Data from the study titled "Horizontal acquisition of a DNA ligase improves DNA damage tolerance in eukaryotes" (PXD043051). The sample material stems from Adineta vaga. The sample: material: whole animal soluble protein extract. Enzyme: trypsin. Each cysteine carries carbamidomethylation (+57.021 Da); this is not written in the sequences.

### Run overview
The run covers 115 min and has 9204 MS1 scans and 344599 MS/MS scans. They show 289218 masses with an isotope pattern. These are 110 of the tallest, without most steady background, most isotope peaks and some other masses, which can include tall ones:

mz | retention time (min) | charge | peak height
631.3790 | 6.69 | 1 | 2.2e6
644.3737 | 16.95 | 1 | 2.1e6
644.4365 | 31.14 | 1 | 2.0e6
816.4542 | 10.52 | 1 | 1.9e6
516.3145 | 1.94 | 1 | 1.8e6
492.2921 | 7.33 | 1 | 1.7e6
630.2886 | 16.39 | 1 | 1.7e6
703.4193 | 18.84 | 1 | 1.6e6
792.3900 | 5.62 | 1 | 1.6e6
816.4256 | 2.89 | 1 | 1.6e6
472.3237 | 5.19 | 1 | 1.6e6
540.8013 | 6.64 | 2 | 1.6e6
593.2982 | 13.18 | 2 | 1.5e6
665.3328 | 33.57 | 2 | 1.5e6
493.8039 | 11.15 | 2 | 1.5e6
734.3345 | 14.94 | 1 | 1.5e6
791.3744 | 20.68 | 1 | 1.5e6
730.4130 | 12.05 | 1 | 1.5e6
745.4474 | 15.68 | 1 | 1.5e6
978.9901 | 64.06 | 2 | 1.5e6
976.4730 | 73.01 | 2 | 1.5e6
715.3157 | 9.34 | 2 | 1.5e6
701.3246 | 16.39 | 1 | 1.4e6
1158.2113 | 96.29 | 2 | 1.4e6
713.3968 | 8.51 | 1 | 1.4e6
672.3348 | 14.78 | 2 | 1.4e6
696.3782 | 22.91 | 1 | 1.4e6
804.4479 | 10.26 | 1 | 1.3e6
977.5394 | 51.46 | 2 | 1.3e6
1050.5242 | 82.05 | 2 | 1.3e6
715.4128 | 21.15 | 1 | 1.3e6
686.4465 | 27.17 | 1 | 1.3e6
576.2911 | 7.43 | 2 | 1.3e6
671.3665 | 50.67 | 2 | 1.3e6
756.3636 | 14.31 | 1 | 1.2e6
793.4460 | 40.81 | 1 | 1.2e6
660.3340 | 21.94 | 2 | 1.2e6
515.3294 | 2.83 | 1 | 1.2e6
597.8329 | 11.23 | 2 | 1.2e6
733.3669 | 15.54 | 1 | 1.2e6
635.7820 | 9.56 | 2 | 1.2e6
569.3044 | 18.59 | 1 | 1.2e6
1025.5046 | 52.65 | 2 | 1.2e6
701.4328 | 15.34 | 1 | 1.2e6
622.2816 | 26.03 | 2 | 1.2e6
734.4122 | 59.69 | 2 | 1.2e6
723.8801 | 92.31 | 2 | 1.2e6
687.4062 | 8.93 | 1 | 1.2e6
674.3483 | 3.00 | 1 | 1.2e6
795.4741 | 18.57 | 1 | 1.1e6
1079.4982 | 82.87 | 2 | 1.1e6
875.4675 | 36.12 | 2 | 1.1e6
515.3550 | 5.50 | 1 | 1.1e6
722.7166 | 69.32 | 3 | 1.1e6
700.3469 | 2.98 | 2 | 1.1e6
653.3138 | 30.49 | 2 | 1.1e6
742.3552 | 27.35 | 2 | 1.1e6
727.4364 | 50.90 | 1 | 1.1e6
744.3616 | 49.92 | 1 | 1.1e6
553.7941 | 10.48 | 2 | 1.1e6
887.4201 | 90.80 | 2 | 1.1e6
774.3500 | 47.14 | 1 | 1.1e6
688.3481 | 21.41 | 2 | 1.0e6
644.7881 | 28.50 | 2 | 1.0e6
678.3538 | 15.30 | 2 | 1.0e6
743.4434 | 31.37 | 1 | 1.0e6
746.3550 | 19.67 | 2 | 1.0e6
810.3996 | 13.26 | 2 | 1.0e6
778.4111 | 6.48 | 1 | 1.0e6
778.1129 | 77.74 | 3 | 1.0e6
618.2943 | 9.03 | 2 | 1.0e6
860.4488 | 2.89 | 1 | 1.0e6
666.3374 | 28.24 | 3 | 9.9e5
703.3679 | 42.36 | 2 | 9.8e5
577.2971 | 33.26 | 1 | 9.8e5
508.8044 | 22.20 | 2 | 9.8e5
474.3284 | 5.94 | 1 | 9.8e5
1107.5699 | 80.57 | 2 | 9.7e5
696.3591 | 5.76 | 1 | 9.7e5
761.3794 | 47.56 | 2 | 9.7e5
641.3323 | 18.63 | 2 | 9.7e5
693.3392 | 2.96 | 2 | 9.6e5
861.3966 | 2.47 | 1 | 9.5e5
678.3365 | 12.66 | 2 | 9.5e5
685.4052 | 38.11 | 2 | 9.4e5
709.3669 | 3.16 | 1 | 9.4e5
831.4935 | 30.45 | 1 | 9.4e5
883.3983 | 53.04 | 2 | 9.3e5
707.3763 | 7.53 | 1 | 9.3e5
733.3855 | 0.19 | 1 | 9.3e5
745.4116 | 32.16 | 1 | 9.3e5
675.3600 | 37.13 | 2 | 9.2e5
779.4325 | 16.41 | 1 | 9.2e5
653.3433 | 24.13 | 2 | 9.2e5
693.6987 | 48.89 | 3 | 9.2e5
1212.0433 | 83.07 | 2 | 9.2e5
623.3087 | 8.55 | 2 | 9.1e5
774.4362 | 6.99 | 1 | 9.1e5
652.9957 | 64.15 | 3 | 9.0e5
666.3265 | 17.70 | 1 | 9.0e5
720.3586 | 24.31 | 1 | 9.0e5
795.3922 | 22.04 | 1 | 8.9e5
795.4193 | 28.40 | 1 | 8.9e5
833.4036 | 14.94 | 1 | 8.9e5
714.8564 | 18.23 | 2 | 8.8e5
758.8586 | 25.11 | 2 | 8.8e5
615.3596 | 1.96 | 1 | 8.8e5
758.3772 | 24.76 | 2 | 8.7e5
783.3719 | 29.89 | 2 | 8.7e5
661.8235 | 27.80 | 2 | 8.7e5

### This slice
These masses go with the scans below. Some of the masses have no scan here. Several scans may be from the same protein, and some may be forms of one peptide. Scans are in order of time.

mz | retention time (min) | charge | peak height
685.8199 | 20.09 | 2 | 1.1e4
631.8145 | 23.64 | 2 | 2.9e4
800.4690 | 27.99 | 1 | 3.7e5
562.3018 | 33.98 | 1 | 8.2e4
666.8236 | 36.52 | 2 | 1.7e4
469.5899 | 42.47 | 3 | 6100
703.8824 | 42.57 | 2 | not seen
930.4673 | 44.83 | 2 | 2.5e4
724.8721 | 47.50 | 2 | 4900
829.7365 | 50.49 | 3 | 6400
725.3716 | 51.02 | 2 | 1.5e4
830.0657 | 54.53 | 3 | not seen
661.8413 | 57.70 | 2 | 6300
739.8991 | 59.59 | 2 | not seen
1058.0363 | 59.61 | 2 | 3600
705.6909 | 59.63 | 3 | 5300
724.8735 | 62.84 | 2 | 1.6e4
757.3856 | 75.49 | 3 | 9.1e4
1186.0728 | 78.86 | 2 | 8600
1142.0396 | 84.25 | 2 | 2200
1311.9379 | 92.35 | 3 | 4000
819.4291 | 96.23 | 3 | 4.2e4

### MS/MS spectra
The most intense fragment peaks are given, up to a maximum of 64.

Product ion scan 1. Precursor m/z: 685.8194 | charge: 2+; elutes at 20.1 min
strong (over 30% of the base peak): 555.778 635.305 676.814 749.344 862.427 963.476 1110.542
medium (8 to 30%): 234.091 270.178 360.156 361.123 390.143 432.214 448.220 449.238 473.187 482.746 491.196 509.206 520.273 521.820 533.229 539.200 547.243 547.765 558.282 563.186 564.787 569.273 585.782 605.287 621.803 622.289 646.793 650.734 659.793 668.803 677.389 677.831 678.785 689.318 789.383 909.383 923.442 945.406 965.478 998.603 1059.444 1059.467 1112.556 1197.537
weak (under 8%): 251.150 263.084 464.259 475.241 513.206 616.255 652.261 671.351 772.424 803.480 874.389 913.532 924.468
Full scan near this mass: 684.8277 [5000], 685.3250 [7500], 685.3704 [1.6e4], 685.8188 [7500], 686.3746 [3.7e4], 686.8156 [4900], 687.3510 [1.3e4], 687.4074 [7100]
Candidate: EMFTINDAHHR, 99%
Protein: a variant or close relative of Cilia- and flagella-associated protein 52 (EDS130_LOCUS23195, A0A814THD1, Adineta ricciae)
Peak assignments: y3 = 449.238 | y4 = 520.273 | y5 = 635.305 | y6 = 749.344 | y7 = 862.427 | y8 = 963.476 | y9 = 1110.542 | y9++ = 555.778 | b4 = 509.206 | b5 = 622.289 | b9 = 1059.467 | y3-NH3 = 432.214 | b3-H2O = 390.143 | b4-H2O = 491.196 | parent-H2O++ = 676.814

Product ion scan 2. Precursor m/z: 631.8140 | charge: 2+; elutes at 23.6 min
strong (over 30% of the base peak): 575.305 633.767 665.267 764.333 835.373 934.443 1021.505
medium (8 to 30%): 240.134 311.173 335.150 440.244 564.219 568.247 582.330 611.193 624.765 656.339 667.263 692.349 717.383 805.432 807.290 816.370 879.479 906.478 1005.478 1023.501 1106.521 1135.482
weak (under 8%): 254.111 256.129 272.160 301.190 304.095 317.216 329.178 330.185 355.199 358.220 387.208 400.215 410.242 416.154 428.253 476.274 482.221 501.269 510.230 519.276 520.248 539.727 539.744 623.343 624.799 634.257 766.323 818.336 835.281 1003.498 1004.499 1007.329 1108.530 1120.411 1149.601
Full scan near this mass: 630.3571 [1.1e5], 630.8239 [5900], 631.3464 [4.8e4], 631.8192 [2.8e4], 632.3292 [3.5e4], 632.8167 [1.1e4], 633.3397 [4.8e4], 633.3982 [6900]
Candidate: GVTAVAVTNDCR, 99%
Protein: Cilia- and flagella-associated protein 52 (EDS130_LOCUS23195, A0A814THD1, Adineta ricciae)
Peak assignments: y2 = 335.150 | y4 = 564.219 | y5 = 665.267 | y6 = 764.333 | y7 = 835.373 | y8 = 934.443 | y9 = 1005.478 | y10 = 1106.521 | b4 = 329.178 | b5 = 428.253 | b3-H2O = 240.134 | b4-H2O = 311.173 | b5-H2O = 410.242 | VTA internal = 272.160

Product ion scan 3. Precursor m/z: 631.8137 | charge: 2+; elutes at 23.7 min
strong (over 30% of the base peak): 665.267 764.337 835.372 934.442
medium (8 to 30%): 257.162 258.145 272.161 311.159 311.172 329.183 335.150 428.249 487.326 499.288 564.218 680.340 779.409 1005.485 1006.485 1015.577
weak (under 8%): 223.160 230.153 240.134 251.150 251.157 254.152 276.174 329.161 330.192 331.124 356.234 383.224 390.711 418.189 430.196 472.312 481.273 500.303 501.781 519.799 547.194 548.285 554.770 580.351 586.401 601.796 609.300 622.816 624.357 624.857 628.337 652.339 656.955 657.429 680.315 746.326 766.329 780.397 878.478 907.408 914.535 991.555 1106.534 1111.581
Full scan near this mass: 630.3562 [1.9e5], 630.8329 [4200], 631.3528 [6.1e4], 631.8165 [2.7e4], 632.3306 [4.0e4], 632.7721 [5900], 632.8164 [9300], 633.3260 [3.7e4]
The same precursor as scan 2 and at about the same time. The peaks in common include that scan's y2, y4, y5, y6, y7, y8, y9 and y10.
Candidate: GVTAVAVTNDCR, 99%
Protein: Cilia- and flagella-associated protein 52 (EDS130_LOCUS23195, A0A814THD1, Adineta ricciae)
Peak assignments: y2 = 335.150 | y4 = 564.218 | y5 = 665.267 | y6 = 764.337 | y7 = 835.372 | y7++ = 418.189 | y8 = 934.442 | y9 = 1005.485 | y10 = 1106.534 | b3 = 258.145 | b4 = 329.183 | b5 = 428.249 | b6 = 499.288 | y4-NH3 = 547.194 | y6-H2O = 746.326 | b3-H2O = 240.134 | b4-H2O = 311.172 | b6-H2O = 481.273 | b7-H2O = 580.351 | a3 = 230.153 | VTA-H2O internal = 254.152 | VTA internal = 272.161 | TND internal = 331.124 | VTND internal = 430.196 | y9 iso1 = 1006.485

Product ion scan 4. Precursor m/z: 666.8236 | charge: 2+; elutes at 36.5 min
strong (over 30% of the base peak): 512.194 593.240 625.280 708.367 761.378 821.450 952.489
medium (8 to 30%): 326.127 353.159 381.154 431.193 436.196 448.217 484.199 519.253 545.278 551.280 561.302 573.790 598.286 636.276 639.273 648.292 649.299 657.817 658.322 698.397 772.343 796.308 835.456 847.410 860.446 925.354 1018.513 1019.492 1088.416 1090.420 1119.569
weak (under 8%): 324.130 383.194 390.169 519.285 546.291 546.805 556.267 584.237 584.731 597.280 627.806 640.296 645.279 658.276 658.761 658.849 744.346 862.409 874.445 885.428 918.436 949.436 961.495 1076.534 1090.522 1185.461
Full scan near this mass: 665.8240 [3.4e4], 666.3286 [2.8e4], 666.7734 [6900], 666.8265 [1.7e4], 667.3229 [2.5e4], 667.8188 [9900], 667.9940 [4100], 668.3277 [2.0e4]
Candidate: GEGHMIFIGTDR, 99%
Protein: Cilia- and flagella-associated protein 52 (EDS130_LOCUS23195, A0A814THD1, Adineta ricciae)
Peak assignments: y4 = 448.217 | y5 = 561.302 | y6 = 708.367 | y7 = 821.450 | y8 = 952.489 | y9++ = 545.278 | y10++ = 573.790 | b4 = 381.154 | b5 = 512.194 | b6 = 625.280 | b7 = 772.343 | b8 = 885.428 | y4-NH3 = 431.193 | a4 = 353.159 | a5 = 484.199 | a6 = 597.280 | a7 = 744.346 | parent-H2O++ = 657.817 | EGH internal = 324.130 | GHM internal = 326.127 | parent-H2O++ iso1 = 658.322
Probable co-eluting peptide: FPYECMNTDR/2 at m/z 666.77, with y5 = 636.276 | y6 = 796.308 | y7 = 925.354 | y8 = 1088.416 | y9 = 1185.461

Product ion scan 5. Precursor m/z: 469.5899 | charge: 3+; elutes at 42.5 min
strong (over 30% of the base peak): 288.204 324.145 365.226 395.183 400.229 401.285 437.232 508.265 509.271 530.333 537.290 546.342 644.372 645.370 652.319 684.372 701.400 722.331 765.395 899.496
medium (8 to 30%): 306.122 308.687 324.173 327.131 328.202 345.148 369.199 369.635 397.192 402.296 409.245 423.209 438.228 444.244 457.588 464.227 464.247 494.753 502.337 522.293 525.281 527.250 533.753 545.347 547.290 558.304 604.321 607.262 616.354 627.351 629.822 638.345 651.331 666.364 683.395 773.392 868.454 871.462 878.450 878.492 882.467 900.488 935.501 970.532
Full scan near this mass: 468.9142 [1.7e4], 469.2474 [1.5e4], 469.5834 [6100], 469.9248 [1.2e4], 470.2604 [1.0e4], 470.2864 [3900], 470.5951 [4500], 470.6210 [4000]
Candidate: IWHAPTGNELLR, 99%
Protein: Cilia- and flagella-associated protein 52 (EDS130_LOCUS23195, A0A814THD1, Adineta ricciae)
Peak assignments: y2 = 288.204 | y3 = 401.285 | y4 = 530.333 | y5 = 644.372 | y6 = 701.400 | y8 = 899.496 | y9 = 970.532 | b3 = 437.232 | b4 = 508.265 | y5-NH3 = 627.351 | y6-H2O = 683.395 | y6-NH3 = 684.372 | y8-NH3 = 882.467 | y11-H2O++ = 638.345 | WHA internal = 395.183
Probable co-eluting peptide: YYVTIIDAPGHR/3 at m/z 468.91, with y3 = 369.199 | b4 = 527.250 | y5 = 537.290 | y6 = 652.319 | y8 = 878.492

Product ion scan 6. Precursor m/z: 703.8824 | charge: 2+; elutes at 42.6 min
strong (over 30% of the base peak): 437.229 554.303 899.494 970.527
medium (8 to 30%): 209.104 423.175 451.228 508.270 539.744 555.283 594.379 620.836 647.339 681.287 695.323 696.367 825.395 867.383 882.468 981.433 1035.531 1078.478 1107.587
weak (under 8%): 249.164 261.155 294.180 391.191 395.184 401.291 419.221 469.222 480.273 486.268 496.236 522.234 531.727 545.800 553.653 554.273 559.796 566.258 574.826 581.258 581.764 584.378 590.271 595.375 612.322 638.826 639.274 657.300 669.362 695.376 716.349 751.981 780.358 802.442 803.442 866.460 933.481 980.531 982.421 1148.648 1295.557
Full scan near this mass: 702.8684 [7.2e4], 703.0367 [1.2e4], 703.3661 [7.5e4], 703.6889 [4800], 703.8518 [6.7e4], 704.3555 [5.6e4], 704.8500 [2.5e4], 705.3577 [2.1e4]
Same neutral mass as scan 5, in a different charge state and at about the same time. The peaks in common include scan 5's b3, b4, y3, y8 and y9.
Candidate: IWHAPTGNELLR, 99%
Protein: Cilia- and flagella-associated protein 52 (EDS130_LOCUS23195, A0A814THD1, Adineta ricciae)
Peak assignments: y3 = 401.291 | y7 = 802.442 | y8 = 899.494 | y9 = 970.527 | y10 = 1107.587 | y10++ = 554.303 | y11++ = 647.339 | b3 = 437.229 | b4 = 508.270 | y8-NH3 = 882.468 | y11-NH3++ = 638.826 | b3-H2O = 419.221 | a4 = 480.273 | parent-NH3++ = 695.376 | HA internal = 209.104 | WHA internal = 395.184

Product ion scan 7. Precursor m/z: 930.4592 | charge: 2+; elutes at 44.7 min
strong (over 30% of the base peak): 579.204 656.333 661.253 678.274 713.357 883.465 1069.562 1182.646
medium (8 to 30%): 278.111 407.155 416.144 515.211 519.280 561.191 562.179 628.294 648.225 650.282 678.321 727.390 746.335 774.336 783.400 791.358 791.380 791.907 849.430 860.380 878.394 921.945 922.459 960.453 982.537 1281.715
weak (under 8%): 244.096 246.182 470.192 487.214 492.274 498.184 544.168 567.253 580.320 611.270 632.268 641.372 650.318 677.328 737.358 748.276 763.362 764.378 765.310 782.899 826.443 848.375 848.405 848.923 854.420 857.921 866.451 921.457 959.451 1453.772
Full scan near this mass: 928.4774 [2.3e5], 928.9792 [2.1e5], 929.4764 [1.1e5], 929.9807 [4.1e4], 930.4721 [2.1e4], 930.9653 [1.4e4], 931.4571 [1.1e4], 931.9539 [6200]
Candidate: YNEGDVISVGIGHGSEVK, 99%
Protein: Cilia- and flagella-associated protein 52 (EDS130_LOCUS23195, A0A814THD1, Adineta ricciae)
Peak assignments: y2 = 246.182 | y5 = 519.280 | y6 = 656.333 | y7 = 713.357 | y8 = 826.443 | y9 = 883.465 | y10 = 982.537 | y11 = 1069.562 | y12 = 1182.646 | y13 = 1281.715 | y13++ = 641.372 | y15 = 1453.772 | y15++ = 727.390 | y16++ = 791.907 | y17++ = 848.923 | b2 = 278.111 | b3 = 407.155 | b5 = 579.204 | b6 = 678.274 | b7 = 791.358 | b8 = 878.394 | y9-NH3 = 866.451 | y16-H2O++ = 782.899 | y16-NH3++ = 783.400 | b5-H2O = 561.191 | b5-NH3 = 562.179 | b6-NH3 = 661.253 | b7-NH3 = 774.336 | b8-H2O = 860.380 | b9-H2O = 959.451 | b17-H2O++ = 848.405 | a6 = 650.282 | a7 = 763.362 | parent-H2O++ = 921.457 | parent-NH3++ = 921.945 | NEGD internal = 416.144

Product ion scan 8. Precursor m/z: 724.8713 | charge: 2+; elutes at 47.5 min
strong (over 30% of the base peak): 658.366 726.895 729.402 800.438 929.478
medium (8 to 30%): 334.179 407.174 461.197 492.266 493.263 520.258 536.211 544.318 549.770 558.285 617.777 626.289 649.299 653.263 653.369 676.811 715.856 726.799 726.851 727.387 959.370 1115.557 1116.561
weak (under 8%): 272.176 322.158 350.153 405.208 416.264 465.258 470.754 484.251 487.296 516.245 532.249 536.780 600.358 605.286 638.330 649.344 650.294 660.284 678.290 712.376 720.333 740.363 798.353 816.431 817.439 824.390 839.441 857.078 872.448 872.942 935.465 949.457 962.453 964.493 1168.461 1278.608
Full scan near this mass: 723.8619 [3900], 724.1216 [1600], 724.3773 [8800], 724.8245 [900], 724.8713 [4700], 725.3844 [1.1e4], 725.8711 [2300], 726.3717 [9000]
Candidate: IGYWEAANGAQIR, 99%
Protein: Cilia- and flagella-associated protein 52 (EDS130_LOCUS23195, A0A814THD1, Adineta ricciae)
Peak assignments: y3 = 416.264 | y4 = 487.296 | y5 = 544.318 | y6 = 658.366 | y7 = 729.402 | y8 = 800.438 | y9 = 929.478 | y10 = 1115.557 | y10++ = 558.285 | y11 = 1278.608 | b3 = 334.179 | b4 = 520.258 | b5 = 649.299 | b6 = 720.333 | b9 = 962.453 | y7-NH3 = 712.376 | y10-NH3++ = 549.770 | parent-H2O++ = 715.856 | YW-CO internal = 322.158 | YW internal = 350.153 | GYW internal = 407.174 | y10 iso1 = 1116.561

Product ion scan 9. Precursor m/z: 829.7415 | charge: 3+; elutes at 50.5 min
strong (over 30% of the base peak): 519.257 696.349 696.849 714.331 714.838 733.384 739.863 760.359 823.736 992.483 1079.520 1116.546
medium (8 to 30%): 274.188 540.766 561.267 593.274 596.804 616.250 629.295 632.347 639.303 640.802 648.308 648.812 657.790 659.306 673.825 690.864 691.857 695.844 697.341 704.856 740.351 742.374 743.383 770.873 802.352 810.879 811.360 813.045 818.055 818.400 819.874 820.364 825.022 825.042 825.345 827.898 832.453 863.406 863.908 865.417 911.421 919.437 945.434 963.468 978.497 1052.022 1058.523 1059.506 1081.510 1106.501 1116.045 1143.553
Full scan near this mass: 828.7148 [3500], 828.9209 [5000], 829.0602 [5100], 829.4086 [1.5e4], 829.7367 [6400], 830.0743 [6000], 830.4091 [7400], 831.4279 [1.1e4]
Candidate: QQEFLLGHNNNISCVTISNNGK, 90%
Protein: Cilia- and flagella-associated protein 52 (EDS130_LOCUS23195, A0A814THD1, Adineta ricciae)
Peak assignments: y5 = 519.257 | y6 = 632.347 | y7 = 733.384 | y8 = 832.453 | y9 = 992.483 | y10 = 1079.520 | y11++ = 596.804 | y20++ = 1116.045 | b11++ = 648.308 | b12++ = 704.856 | y15-NH3++ = 827.898 | b5-NH3 = 629.295 | b6-NH3 = 742.374 | b11-H2O++ = 639.303 | b12-H2O++ = 695.844 | b12-NH3++ = 696.349 | b13-NH3++ = 739.863 | b14-NH3++ = 819.874 | b16-H2O++ = 919.437 | parent-H2O+++ = 823.736 | b11++ iso1 = 648.812 | b12-NH3++ iso1 = 696.849 | y20++ iso1 = 1116.546

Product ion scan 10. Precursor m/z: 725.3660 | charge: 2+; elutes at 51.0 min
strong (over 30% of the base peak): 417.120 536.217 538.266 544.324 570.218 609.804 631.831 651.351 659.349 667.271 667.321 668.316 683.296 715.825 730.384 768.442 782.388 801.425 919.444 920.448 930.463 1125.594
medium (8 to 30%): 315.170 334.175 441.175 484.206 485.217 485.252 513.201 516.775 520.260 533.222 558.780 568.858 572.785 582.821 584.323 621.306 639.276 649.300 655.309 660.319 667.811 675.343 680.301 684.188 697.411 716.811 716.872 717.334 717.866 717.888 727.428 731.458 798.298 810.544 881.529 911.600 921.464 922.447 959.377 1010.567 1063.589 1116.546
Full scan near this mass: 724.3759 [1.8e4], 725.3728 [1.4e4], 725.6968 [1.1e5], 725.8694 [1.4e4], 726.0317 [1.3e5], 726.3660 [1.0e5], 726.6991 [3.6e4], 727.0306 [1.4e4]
Relative to scan 8, this peptide measures about 0.99 Da heavier. Shared peaks include scan 8's b3, b4, b5 and y5. Shifted by that mass: scan 8's y6 to 659.349, y7 to 730.384, y8 to 801.425, y9 to 930.463, y10 to 1116.546.
Candidate: IGYWEAAN(+0.98)GAQIR, 98%
Protein: Cilia- and flagella-associated protein 52 (EDS130_LOCUS23195, A0A814THD1, Adineta ricciae)
Peak assignments: y5 = 544.324 | y6 = 659.349 | y7 = 730.384 | y8 = 801.425 | y9 = 930.463 | y10 = 1116.546 | y10++ = 558.780 | b3 = 334.175 | b4 = 520.260 | b5 = 649.300 | a5 = 621.306 | GYWE internal = 536.217

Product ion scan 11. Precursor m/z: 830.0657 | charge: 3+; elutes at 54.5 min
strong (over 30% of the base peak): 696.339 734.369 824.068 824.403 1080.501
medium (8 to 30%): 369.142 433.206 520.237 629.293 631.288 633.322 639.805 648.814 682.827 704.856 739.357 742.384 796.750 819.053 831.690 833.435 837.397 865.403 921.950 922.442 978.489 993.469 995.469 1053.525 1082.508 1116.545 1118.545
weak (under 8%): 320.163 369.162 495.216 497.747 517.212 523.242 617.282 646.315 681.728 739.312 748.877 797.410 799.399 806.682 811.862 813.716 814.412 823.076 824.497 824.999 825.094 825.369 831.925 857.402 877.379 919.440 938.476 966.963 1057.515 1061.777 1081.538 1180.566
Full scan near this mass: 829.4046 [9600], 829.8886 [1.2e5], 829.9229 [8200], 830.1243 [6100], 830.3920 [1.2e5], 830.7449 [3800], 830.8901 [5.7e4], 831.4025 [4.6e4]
Relative to scan 9, the neutral mass is about 0.97 Da heavier. Recurring here: that scan's b12++. Moved by the same mass: scan 9's y5 to 520.237, y6 to 633.322, y7 to 734.369, y8 to 833.435, y9 to 993.469.
Candidate: QQEFLLGHNNNISCVTISNN(+0.98)GK, 85%; or QQEFLLGHNNNISCVTISN(+0.98)NGK, 15%
The doubt is over which residue is modified.
Protein: Cilia- and flagella-associated protein 52 (EDS130_LOCUS23195, A0A814THD1, Adineta ricciae)
Peak assignments (best match): y4 = 433.206 | y5 = 520.237 | y6 = 633.322 | y7 = 734.369 | y8 = 833.435 | y9 = 993.469 | y10 = 1080.501 | y16++ = 865.403 | y17++ = 921.950 | y18++ = 978.489 | y20++ = 1116.545 | y21++ = 1180.566 | b5 = 646.315 | b12++ = 704.856 | b3-NH3 = 369.142 | b5-NH3 = 629.293 | b6-NH3 = 742.384 | b7-NH3 = 799.399 | b11-NH3++ = 639.805 | b12-NH3++ = 696.339 | b13-H2O++ = 739.357 | b16-H2O++ = 919.440 | parent-H2O+++ = 824.068 | parent-NH3+++ = 824.403

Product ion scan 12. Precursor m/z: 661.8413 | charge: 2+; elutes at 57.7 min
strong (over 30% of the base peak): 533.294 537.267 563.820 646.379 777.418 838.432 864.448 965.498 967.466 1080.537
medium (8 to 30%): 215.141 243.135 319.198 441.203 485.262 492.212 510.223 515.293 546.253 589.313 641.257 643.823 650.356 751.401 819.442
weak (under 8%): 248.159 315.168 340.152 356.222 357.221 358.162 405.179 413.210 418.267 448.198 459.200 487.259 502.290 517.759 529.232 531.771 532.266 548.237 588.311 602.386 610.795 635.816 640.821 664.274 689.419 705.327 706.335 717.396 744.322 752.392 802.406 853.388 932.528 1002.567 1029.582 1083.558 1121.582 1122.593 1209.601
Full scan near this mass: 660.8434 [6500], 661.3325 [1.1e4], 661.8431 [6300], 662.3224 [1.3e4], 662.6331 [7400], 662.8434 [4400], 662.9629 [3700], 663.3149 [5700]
Candidate: LELESTIGFEGK, 90%
Protein: Cilia- and flagella-associated protein 52 (EDS130_LOCUS23195, A0A814THD1, Adineta ricciae)
Peak assignments: y5 = 537.267 | y6 = 650.356 | y7 = 751.401 | y8 = 838.432 | y9 = 967.466 | y11 = 1209.601 | b2 = 243.135 | b3 = 356.222 | b4 = 485.262 | y3-H2O = 315.168 | y10-H2O++ = 531.771 | y10-NH3++ = 532.266 | a2 = 215.141

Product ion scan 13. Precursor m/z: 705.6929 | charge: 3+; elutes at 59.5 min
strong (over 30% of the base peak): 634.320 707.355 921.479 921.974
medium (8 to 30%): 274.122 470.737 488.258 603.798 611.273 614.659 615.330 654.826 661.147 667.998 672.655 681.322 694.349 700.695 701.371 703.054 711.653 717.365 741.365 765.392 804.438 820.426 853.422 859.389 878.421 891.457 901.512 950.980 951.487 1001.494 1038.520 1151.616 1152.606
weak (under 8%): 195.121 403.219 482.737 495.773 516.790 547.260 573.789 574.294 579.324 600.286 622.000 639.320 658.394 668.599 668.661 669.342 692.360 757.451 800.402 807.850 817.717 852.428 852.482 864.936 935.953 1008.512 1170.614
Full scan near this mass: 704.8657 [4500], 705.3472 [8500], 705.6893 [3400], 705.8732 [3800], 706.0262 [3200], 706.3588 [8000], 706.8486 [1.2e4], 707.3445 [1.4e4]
Candidate: ICPNTQHIISVSADGSIFR, 99%
Protein: Cilia- and flagella-associated protein 52 (EDS130_LOCUS23195, A0A814THD1, Adineta ricciae)
Peak assignments: y5 = 579.324 | y6 = 694.349 | y7 = 765.392 | y8 = 852.428 | y9 = 951.487 | y10 = 1038.520 | y11 = 1151.616 | y13++ = 701.371 | y17++ = 921.479 | y17+++ = 614.659 | y18++ = 1001.494 | y18+++ = 667.998 | b2 = 274.122 | b8++ = 482.737 | b10-H2O++ = 573.789 | b10-H2O++ iso1 = 574.294 | y17++ iso1 = 921.974

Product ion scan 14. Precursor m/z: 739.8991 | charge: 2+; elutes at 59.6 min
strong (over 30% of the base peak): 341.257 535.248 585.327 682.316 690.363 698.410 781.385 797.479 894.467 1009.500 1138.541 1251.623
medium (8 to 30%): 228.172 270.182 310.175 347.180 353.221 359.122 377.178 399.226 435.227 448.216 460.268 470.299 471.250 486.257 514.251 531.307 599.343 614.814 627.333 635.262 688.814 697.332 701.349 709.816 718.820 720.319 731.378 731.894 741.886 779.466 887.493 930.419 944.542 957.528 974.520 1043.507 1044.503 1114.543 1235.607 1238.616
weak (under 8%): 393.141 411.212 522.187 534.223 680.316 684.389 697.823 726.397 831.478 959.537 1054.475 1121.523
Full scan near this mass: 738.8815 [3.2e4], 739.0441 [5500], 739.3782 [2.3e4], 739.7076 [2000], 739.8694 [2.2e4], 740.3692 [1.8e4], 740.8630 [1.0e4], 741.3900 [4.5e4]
Candidate: VKIEDLVFSASDR, 99%
Protein: Cilia- and flagella-associated protein 52 (EDS130_LOCUS23195, A0A814THD1, Adineta ricciae)
Peak assignments: y3 = 377.178 | y4 = 448.216 | y5 = 535.248 | y6 = 682.316 | y7 = 781.385 | y8 = 894.467 | y9 = 1009.500 | y10 = 1138.541 | y11 = 1251.623 | y12++ = 690.363 | b2 = 228.172 | b3 = 341.257 | b4 = 470.299 | b5 = 585.327 | b6 = 698.410 | b7 = 797.479 | b8 = 944.542 | y10-NH3 = 1121.523 | b7-H2O = 779.466 | parent-NH3++ = 731.378 | KIED internal = 486.257

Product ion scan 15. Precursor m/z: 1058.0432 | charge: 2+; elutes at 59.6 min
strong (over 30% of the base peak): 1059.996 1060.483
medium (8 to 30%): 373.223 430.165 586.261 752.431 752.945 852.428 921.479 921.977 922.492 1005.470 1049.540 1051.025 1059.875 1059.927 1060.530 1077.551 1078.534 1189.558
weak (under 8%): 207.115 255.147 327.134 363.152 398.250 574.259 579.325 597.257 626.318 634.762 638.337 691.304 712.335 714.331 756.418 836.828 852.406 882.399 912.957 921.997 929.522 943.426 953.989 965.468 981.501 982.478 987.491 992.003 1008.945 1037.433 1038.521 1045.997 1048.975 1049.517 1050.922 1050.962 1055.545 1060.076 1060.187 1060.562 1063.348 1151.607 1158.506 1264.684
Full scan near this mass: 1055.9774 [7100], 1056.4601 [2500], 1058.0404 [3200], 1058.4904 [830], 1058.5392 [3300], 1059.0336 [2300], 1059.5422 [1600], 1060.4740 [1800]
The same neutral mass as scan 13, at another charge and at about the same time. Shared peaks include scan 13's y5, y8, y10, y11 and y17++.
Candidate: ICPNTQHIISVSADGSIFR, 90%
Protein: Cilia- and flagella-associated protein 52 (EDS130_LOCUS23195, A0A814THD1, Adineta ricciae)
Peak assignments: y5 = 579.325 | y8 = 852.428 | y10 = 1038.521 | y11 = 1151.607 | y12 = 1264.684 | y17++ = 921.479 | b5 = 586.261 | b6 = 714.331 | b9 = 1077.551 | b9-NH3 = 1060.530 | parent-NH3++ = 1049.517 | y17++ iso1 = 921.977

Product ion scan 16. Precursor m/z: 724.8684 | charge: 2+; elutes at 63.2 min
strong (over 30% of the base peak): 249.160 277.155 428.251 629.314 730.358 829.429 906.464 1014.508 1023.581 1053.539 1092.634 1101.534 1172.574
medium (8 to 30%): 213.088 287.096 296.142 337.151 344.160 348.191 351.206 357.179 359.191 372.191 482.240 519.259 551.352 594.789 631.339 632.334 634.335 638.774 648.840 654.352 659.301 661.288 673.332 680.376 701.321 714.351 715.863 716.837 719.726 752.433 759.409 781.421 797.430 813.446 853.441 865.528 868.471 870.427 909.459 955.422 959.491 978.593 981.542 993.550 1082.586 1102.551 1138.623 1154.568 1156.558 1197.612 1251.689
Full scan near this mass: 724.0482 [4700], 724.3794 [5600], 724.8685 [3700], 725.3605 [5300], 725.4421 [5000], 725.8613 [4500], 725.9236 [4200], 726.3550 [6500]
Candidate: YIASGQVTFMGFK, 99%
Protein: Cilia- and flagella-associated protein 52 (EDS130_LOCUS23195, A0A814THD1, Adineta ricciae)
Peak assignments: y3 = 351.206 | y4 = 482.240 | y5 = 629.314 | y6 = 730.358 | y7 = 829.429 | y9 = 1014.508 | y10 = 1101.534 | y11 = 1172.574 | b2 = 277.155 | b3 = 348.191 | y11-H2O = 1154.568 | y12-H2O++ = 634.335 | a2 = 249.160 | parent-H2O++ = 715.863

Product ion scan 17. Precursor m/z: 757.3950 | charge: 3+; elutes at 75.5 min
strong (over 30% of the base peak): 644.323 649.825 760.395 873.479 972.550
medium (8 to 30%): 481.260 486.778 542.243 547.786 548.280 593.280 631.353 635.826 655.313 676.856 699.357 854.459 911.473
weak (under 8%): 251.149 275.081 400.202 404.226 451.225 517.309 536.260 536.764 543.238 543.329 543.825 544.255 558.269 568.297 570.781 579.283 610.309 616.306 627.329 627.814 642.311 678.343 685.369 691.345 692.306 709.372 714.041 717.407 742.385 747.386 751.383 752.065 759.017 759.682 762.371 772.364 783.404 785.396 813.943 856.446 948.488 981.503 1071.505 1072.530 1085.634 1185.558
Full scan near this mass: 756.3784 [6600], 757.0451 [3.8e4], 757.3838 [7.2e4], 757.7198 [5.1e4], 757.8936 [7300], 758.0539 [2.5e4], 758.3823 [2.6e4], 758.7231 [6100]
Candidate: IHMVYPLGCNLVIENLQTR, 99%
Protein: Cilia- and flagella-associated protein 52 (EDS130_LOCUS23195, A0A814THD1, Adineta ricciae)
Peak assignments: y3 = 404.226 | y4 = 517.309 | y5 = 631.353 | y6 = 760.395 | y7 = 873.479 | y8 = 972.550 | y8++ = 486.778 | y9 = 1085.634 | y14++ = 813.943 | b2 = 251.149 | b4 = 481.260 | b5 = 644.323 | b7 = 854.459 | b8 = 911.473 | b9 = 1071.505 | b9++ = 536.260 | b10 = 1185.558 | b10++ = 593.280 | b11++ = 649.825 | b12++ = 699.357 | y6-H2O = 742.385 | y7-NH3 = 856.446 | b13-NH3++ = 747.386 | CN internal = 275.081 | PLGCN internal = 542.243 | b9++ iso1 = 536.764

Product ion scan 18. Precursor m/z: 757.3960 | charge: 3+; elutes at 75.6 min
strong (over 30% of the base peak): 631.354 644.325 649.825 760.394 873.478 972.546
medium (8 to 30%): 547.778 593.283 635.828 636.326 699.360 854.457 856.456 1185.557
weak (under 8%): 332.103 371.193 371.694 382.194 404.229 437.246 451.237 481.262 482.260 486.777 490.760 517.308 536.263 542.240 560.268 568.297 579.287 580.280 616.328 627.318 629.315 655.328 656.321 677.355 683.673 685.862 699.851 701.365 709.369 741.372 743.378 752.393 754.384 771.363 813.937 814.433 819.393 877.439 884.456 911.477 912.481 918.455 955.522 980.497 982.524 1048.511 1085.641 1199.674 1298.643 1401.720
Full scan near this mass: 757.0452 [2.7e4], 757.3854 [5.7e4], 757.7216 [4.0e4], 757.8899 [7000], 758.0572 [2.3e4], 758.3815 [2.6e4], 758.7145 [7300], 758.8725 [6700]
The same precursor as scan 17 and at about the same time. Shared peaks include that scan's y4, y5, y6, y7, y8, y8++, y9 and y14++.
Candidate: IHMVYPLGCNLVIENLQTR, 99%
Protein: Cilia- and flagella-associated protein 52 (EDS130_LOCUS23195, A0A814THD1, Adineta ricciae)
Peak assignments: y3 = 404.229 | y4 = 517.308 | y5 = 631.354 | y6 = 760.394 | y7 = 873.478 | y7++ = 437.246 | y8 = 972.546 | y8++ = 486.777 | y9 = 1085.641 | y10 = 1199.674 | y14++ = 813.937 | b3 = 382.194 | b4 = 481.262 | b5 = 644.325 | b6 = 741.372 | b6++ = 371.193 | b7 = 854.457 | b8 = 911.477 | b9++ = 536.263 | b10 = 1185.557 | b10++ = 593.283 | b11 = 1298.643 | b11++ = 649.825 | b12++ = 699.360 | b15++ = 877.439 | y6-NH3 = 743.378 | y6-H2O++ = 371.694 | y7-NH3 = 856.456 | y8-NH3 = 955.522 | y12-H2O++ = 699.851 | a5 = 616.328 | GCN internal = 332.103 | PLGCN internal = 542.240 | PLGCNL internal = 655.328 | y14++ iso1 = 814.433

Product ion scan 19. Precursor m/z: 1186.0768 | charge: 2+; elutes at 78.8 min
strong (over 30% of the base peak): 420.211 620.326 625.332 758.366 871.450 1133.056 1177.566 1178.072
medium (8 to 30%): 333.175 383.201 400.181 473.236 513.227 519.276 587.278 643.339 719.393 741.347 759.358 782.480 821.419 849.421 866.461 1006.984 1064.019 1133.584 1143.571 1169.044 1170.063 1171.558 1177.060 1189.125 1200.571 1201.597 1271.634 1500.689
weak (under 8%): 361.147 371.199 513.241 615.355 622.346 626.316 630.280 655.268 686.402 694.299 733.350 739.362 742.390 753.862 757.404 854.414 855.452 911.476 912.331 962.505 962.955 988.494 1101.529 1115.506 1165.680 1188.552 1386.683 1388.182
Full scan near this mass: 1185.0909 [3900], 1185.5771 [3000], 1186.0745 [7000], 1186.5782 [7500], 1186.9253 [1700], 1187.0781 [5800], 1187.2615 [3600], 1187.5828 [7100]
Candidate: SGTINGLDIDNAGNYFVTVSADK, 99%
Protein: Cilia- and flagella-associated protein 52 (EDS130_LOCUS23195, A0A814THD1, Adineta ricciae)
Peak assignments: y3 = 333.175 | y4 = 420.211 | y5 = 519.276 | y6 = 620.326 | y7 = 719.393 | y8 = 866.461 | y10 = 1143.571 | y11 = 1200.571 | y12 = 1271.634 | y14 = 1500.689 | y19++ = 1006.984 | b5 = 473.236 | b7 = 643.339 | b8 = 758.366 | b9 = 871.450 | b12 = 1171.558 | y8-NH3 = 849.421 | b6-NH3 = 513.227 | b7-H2O = 625.332 | b7-NH3 = 626.316 | b8-NH3 = 741.347 | b9-NH3 = 854.414 | parent-H2O++ = 1177.060 | parent-NH3++ = 1177.566 | NGLD internal = 400.181 | parent-NH3++ iso1 = 1178.072

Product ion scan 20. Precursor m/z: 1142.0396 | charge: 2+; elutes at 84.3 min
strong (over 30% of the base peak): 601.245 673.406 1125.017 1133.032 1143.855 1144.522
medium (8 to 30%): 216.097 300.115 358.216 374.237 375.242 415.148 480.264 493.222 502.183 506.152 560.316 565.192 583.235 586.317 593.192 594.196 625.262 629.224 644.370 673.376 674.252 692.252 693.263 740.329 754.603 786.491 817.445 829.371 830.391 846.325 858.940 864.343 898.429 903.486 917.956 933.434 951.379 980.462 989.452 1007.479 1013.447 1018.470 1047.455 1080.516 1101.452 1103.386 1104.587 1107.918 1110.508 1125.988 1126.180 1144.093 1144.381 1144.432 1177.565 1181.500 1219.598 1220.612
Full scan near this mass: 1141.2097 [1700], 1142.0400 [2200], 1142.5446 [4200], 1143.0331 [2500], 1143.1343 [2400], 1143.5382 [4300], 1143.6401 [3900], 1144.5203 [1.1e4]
Candidate: SDTECVTASLDGTCIIWNLK, 99%
Protein: Cilia- and flagella-associated protein 52 (EDS130_LOCUS23195, A0A814THD1, Adineta ricciae)
Peak assignments: y3 = 374.237 | y4 = 560.316 | y5 = 673.406 | y6 = 786.491 | y9 = 1104.587 | y10 = 1219.598 | b5 = 593.192 | b6 = 692.252 | b8 = 864.343 | b9 = 951.379 | b4-H2O = 415.148 | b6-H2O = 674.252 | b8-H2O = 846.325 | a5 = 565.192 | parent-H2O++ = 1133.032 | DTEC internal = 506.152

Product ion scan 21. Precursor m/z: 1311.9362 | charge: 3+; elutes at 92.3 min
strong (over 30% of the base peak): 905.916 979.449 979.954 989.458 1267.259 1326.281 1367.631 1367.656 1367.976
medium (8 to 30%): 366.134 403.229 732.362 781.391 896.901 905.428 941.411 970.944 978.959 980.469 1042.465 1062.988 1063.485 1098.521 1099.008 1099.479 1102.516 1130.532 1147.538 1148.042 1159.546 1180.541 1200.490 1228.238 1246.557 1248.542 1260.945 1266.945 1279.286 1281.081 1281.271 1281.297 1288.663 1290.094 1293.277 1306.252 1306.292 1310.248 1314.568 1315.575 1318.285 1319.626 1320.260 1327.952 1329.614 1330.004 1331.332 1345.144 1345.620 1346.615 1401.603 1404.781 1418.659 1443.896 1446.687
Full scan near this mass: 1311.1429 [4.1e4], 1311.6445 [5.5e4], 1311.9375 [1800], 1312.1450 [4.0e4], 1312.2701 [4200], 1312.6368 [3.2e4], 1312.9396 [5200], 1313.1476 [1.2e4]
Candidate: MELINTCHNSPINDVAFPFGTSELFGTCSYQDIR, 90%
Protein: a variant or close relative of Cilia- and flagella-associated protein 52 (EDS130_LOCUS23195, A0A814THD1, Adineta ricciae)
Peak assignments: y3 = 403.229 | y6 = 781.391 | y7 = 941.411 | y8 = 1042.465 | y9 = 1099.479 | y10 = 1246.557 | y17++ = 989.458 | y18++ = 1062.988 | y19++ = 1098.521 | y20++ = 1148.042 | y24++ = 1367.656 | b10 = 1200.490 | b16++ = 905.428 | b17++ = 978.959 | b26++ = 1446.687 | b16-NH3++ = 896.901 | parent-NH3+++ = 1306.252 | y18++ iso1 = 1063.485

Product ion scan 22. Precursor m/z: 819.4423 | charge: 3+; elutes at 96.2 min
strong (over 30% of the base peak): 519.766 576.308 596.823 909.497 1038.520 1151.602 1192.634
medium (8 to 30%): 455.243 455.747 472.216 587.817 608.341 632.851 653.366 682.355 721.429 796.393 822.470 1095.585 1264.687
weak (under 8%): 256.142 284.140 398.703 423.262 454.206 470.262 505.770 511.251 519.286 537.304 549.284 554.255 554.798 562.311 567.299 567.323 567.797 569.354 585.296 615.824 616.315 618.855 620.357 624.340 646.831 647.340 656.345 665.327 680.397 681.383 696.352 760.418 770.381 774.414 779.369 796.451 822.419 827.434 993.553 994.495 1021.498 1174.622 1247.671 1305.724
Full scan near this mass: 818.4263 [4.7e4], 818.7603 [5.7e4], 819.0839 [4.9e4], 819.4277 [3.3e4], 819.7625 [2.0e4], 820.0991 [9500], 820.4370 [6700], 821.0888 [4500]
Candidate: KVKICPNSQHIISVSADGSIFR, 60%
Protein: a variant or close relative of Cilia- and flagella-associated protein 52 (EDS130_LOCUS23195, A0A814THD1, Adineta ricciae), if the peptide is right
Peak assignments: y10 = 1038.520 | y10++ = 519.766 | y11 = 1151.602 | y11++ = 576.308 | y12 = 1264.687 | y12++ = 632.851 | y18++ = 994.495 | b10 = 1192.634 | b10++ = 596.823 | b11 = 1305.724 | b11++ = 653.366 | y10-NH3 = 1021.498 | y10-NH3++ = 511.251 | y11-H2O++ = 567.299 | y11-NH3++ = 567.797 | y12-NH3 = 1247.671 | y12-NH3++ = 624.340 | b7-H2O = 822.470 | b8-H2O = 909.497 | b8-NH3++ = 455.747 | b9-H2O++ = 519.286 | b10-H2O = 1174.622 | b10-H2O++ = 587.817

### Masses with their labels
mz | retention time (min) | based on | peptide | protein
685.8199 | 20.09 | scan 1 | EMFTINDAHHR | a variant or close relative of Cilia- and flagella-associated protein 52 (A0A814THD1)
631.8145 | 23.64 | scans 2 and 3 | GVTAVAVTNDCR | Cilia- and flagella-associated protein 52 (A0A814THD1)
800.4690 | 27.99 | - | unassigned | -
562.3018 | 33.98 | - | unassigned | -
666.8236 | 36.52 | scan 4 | GEGHMIFIGTDR | Cilia- and flagella-associated protein 52 (A0A814THD1)
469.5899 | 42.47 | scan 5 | IWHAPTGNELLR | Cilia- and flagella-associated protein 52 (A0A814THD1)
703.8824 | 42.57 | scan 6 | IWHAPTGNELLR | Cilia- and flagella-associated protein 52 (A0A814THD1)
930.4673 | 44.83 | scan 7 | YNEGDVISVGIGHGSEVK | Cilia- and flagella-associated protein 52 (A0A814THD1)
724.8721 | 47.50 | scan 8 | IGYWEAANGAQIR | Cilia- and flagella-associated protein 52 (A0A814THD1)
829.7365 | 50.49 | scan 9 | QQEFLLGHNNNISCVTISNNGK | Cilia- and flagella-associated protein 52 (A0A814THD1)
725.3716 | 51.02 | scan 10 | IGYWEAAN(+0.98)GAQIR | Cilia- and flagella-associated protein 52 (A0A814THD1)
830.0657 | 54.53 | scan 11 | QQEFLLGHNNNISCVTISNN(+0.98)GK (site uncertain) | Cilia- and flagella-associated protein 52 (A0A814THD1)
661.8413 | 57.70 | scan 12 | LELESTIGFEGK | Cilia- and flagella-associated protein 52 (A0A814THD1)
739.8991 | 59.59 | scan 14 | VKIEDLVFSASDR | Cilia- and flagella-associated protein 52 (A0A814THD1)
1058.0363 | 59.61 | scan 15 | ICPNTQHIISVSADGSIFR | Cilia- and flagella-associated protein 52 (A0A814THD1)
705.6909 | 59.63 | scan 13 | ICPNTQHIISVSADGSIFR | Cilia- and flagella-associated protein 52 (A0A814THD1)
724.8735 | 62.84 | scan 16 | YIASGQVTFMGFK | Cilia- and flagella-associated protein 52 (A0A814THD1)
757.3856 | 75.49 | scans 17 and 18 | IHMVYPLGCNLVIENLQTR | Cilia- and flagella-associated protein 52 (A0A814THD1)
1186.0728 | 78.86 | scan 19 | SGTINGLDIDNAGNYFVTVSADK | Cilia- and flagella-associated protein 52 (A0A814THD1)
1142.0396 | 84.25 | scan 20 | SDTECVTASLDGTCIIWNLK | Cilia- and flagella-associated protein 52 (A0A814THD1)
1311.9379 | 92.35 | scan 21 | MELINTCHNSPINDVAFPFGTSELFGTCSYQDIR | a variant or close relative of Cilia- and flagella-associated protein 52 (A0A814THD1)
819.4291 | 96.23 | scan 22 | KVKICPNSQHIISVSADGSIFR (uncertain) | a variant or close relative of Cilia- and flagella-associated protein 52 (A0A814THD1), if the peptide is right

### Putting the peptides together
- Scans 1, 2, 3, 4, 5, 6, 7, 8, 9, 10, 11, 12, 13, 14, 15, 16, 17, 18, 19, 20 and 21: 15 peptides of Cilia- and flagella-associated protein 52 (EDS130_LOCUS23195, A0A814THD1, Adineta ricciae) or of its close relatives. Scan 22 may belong here too.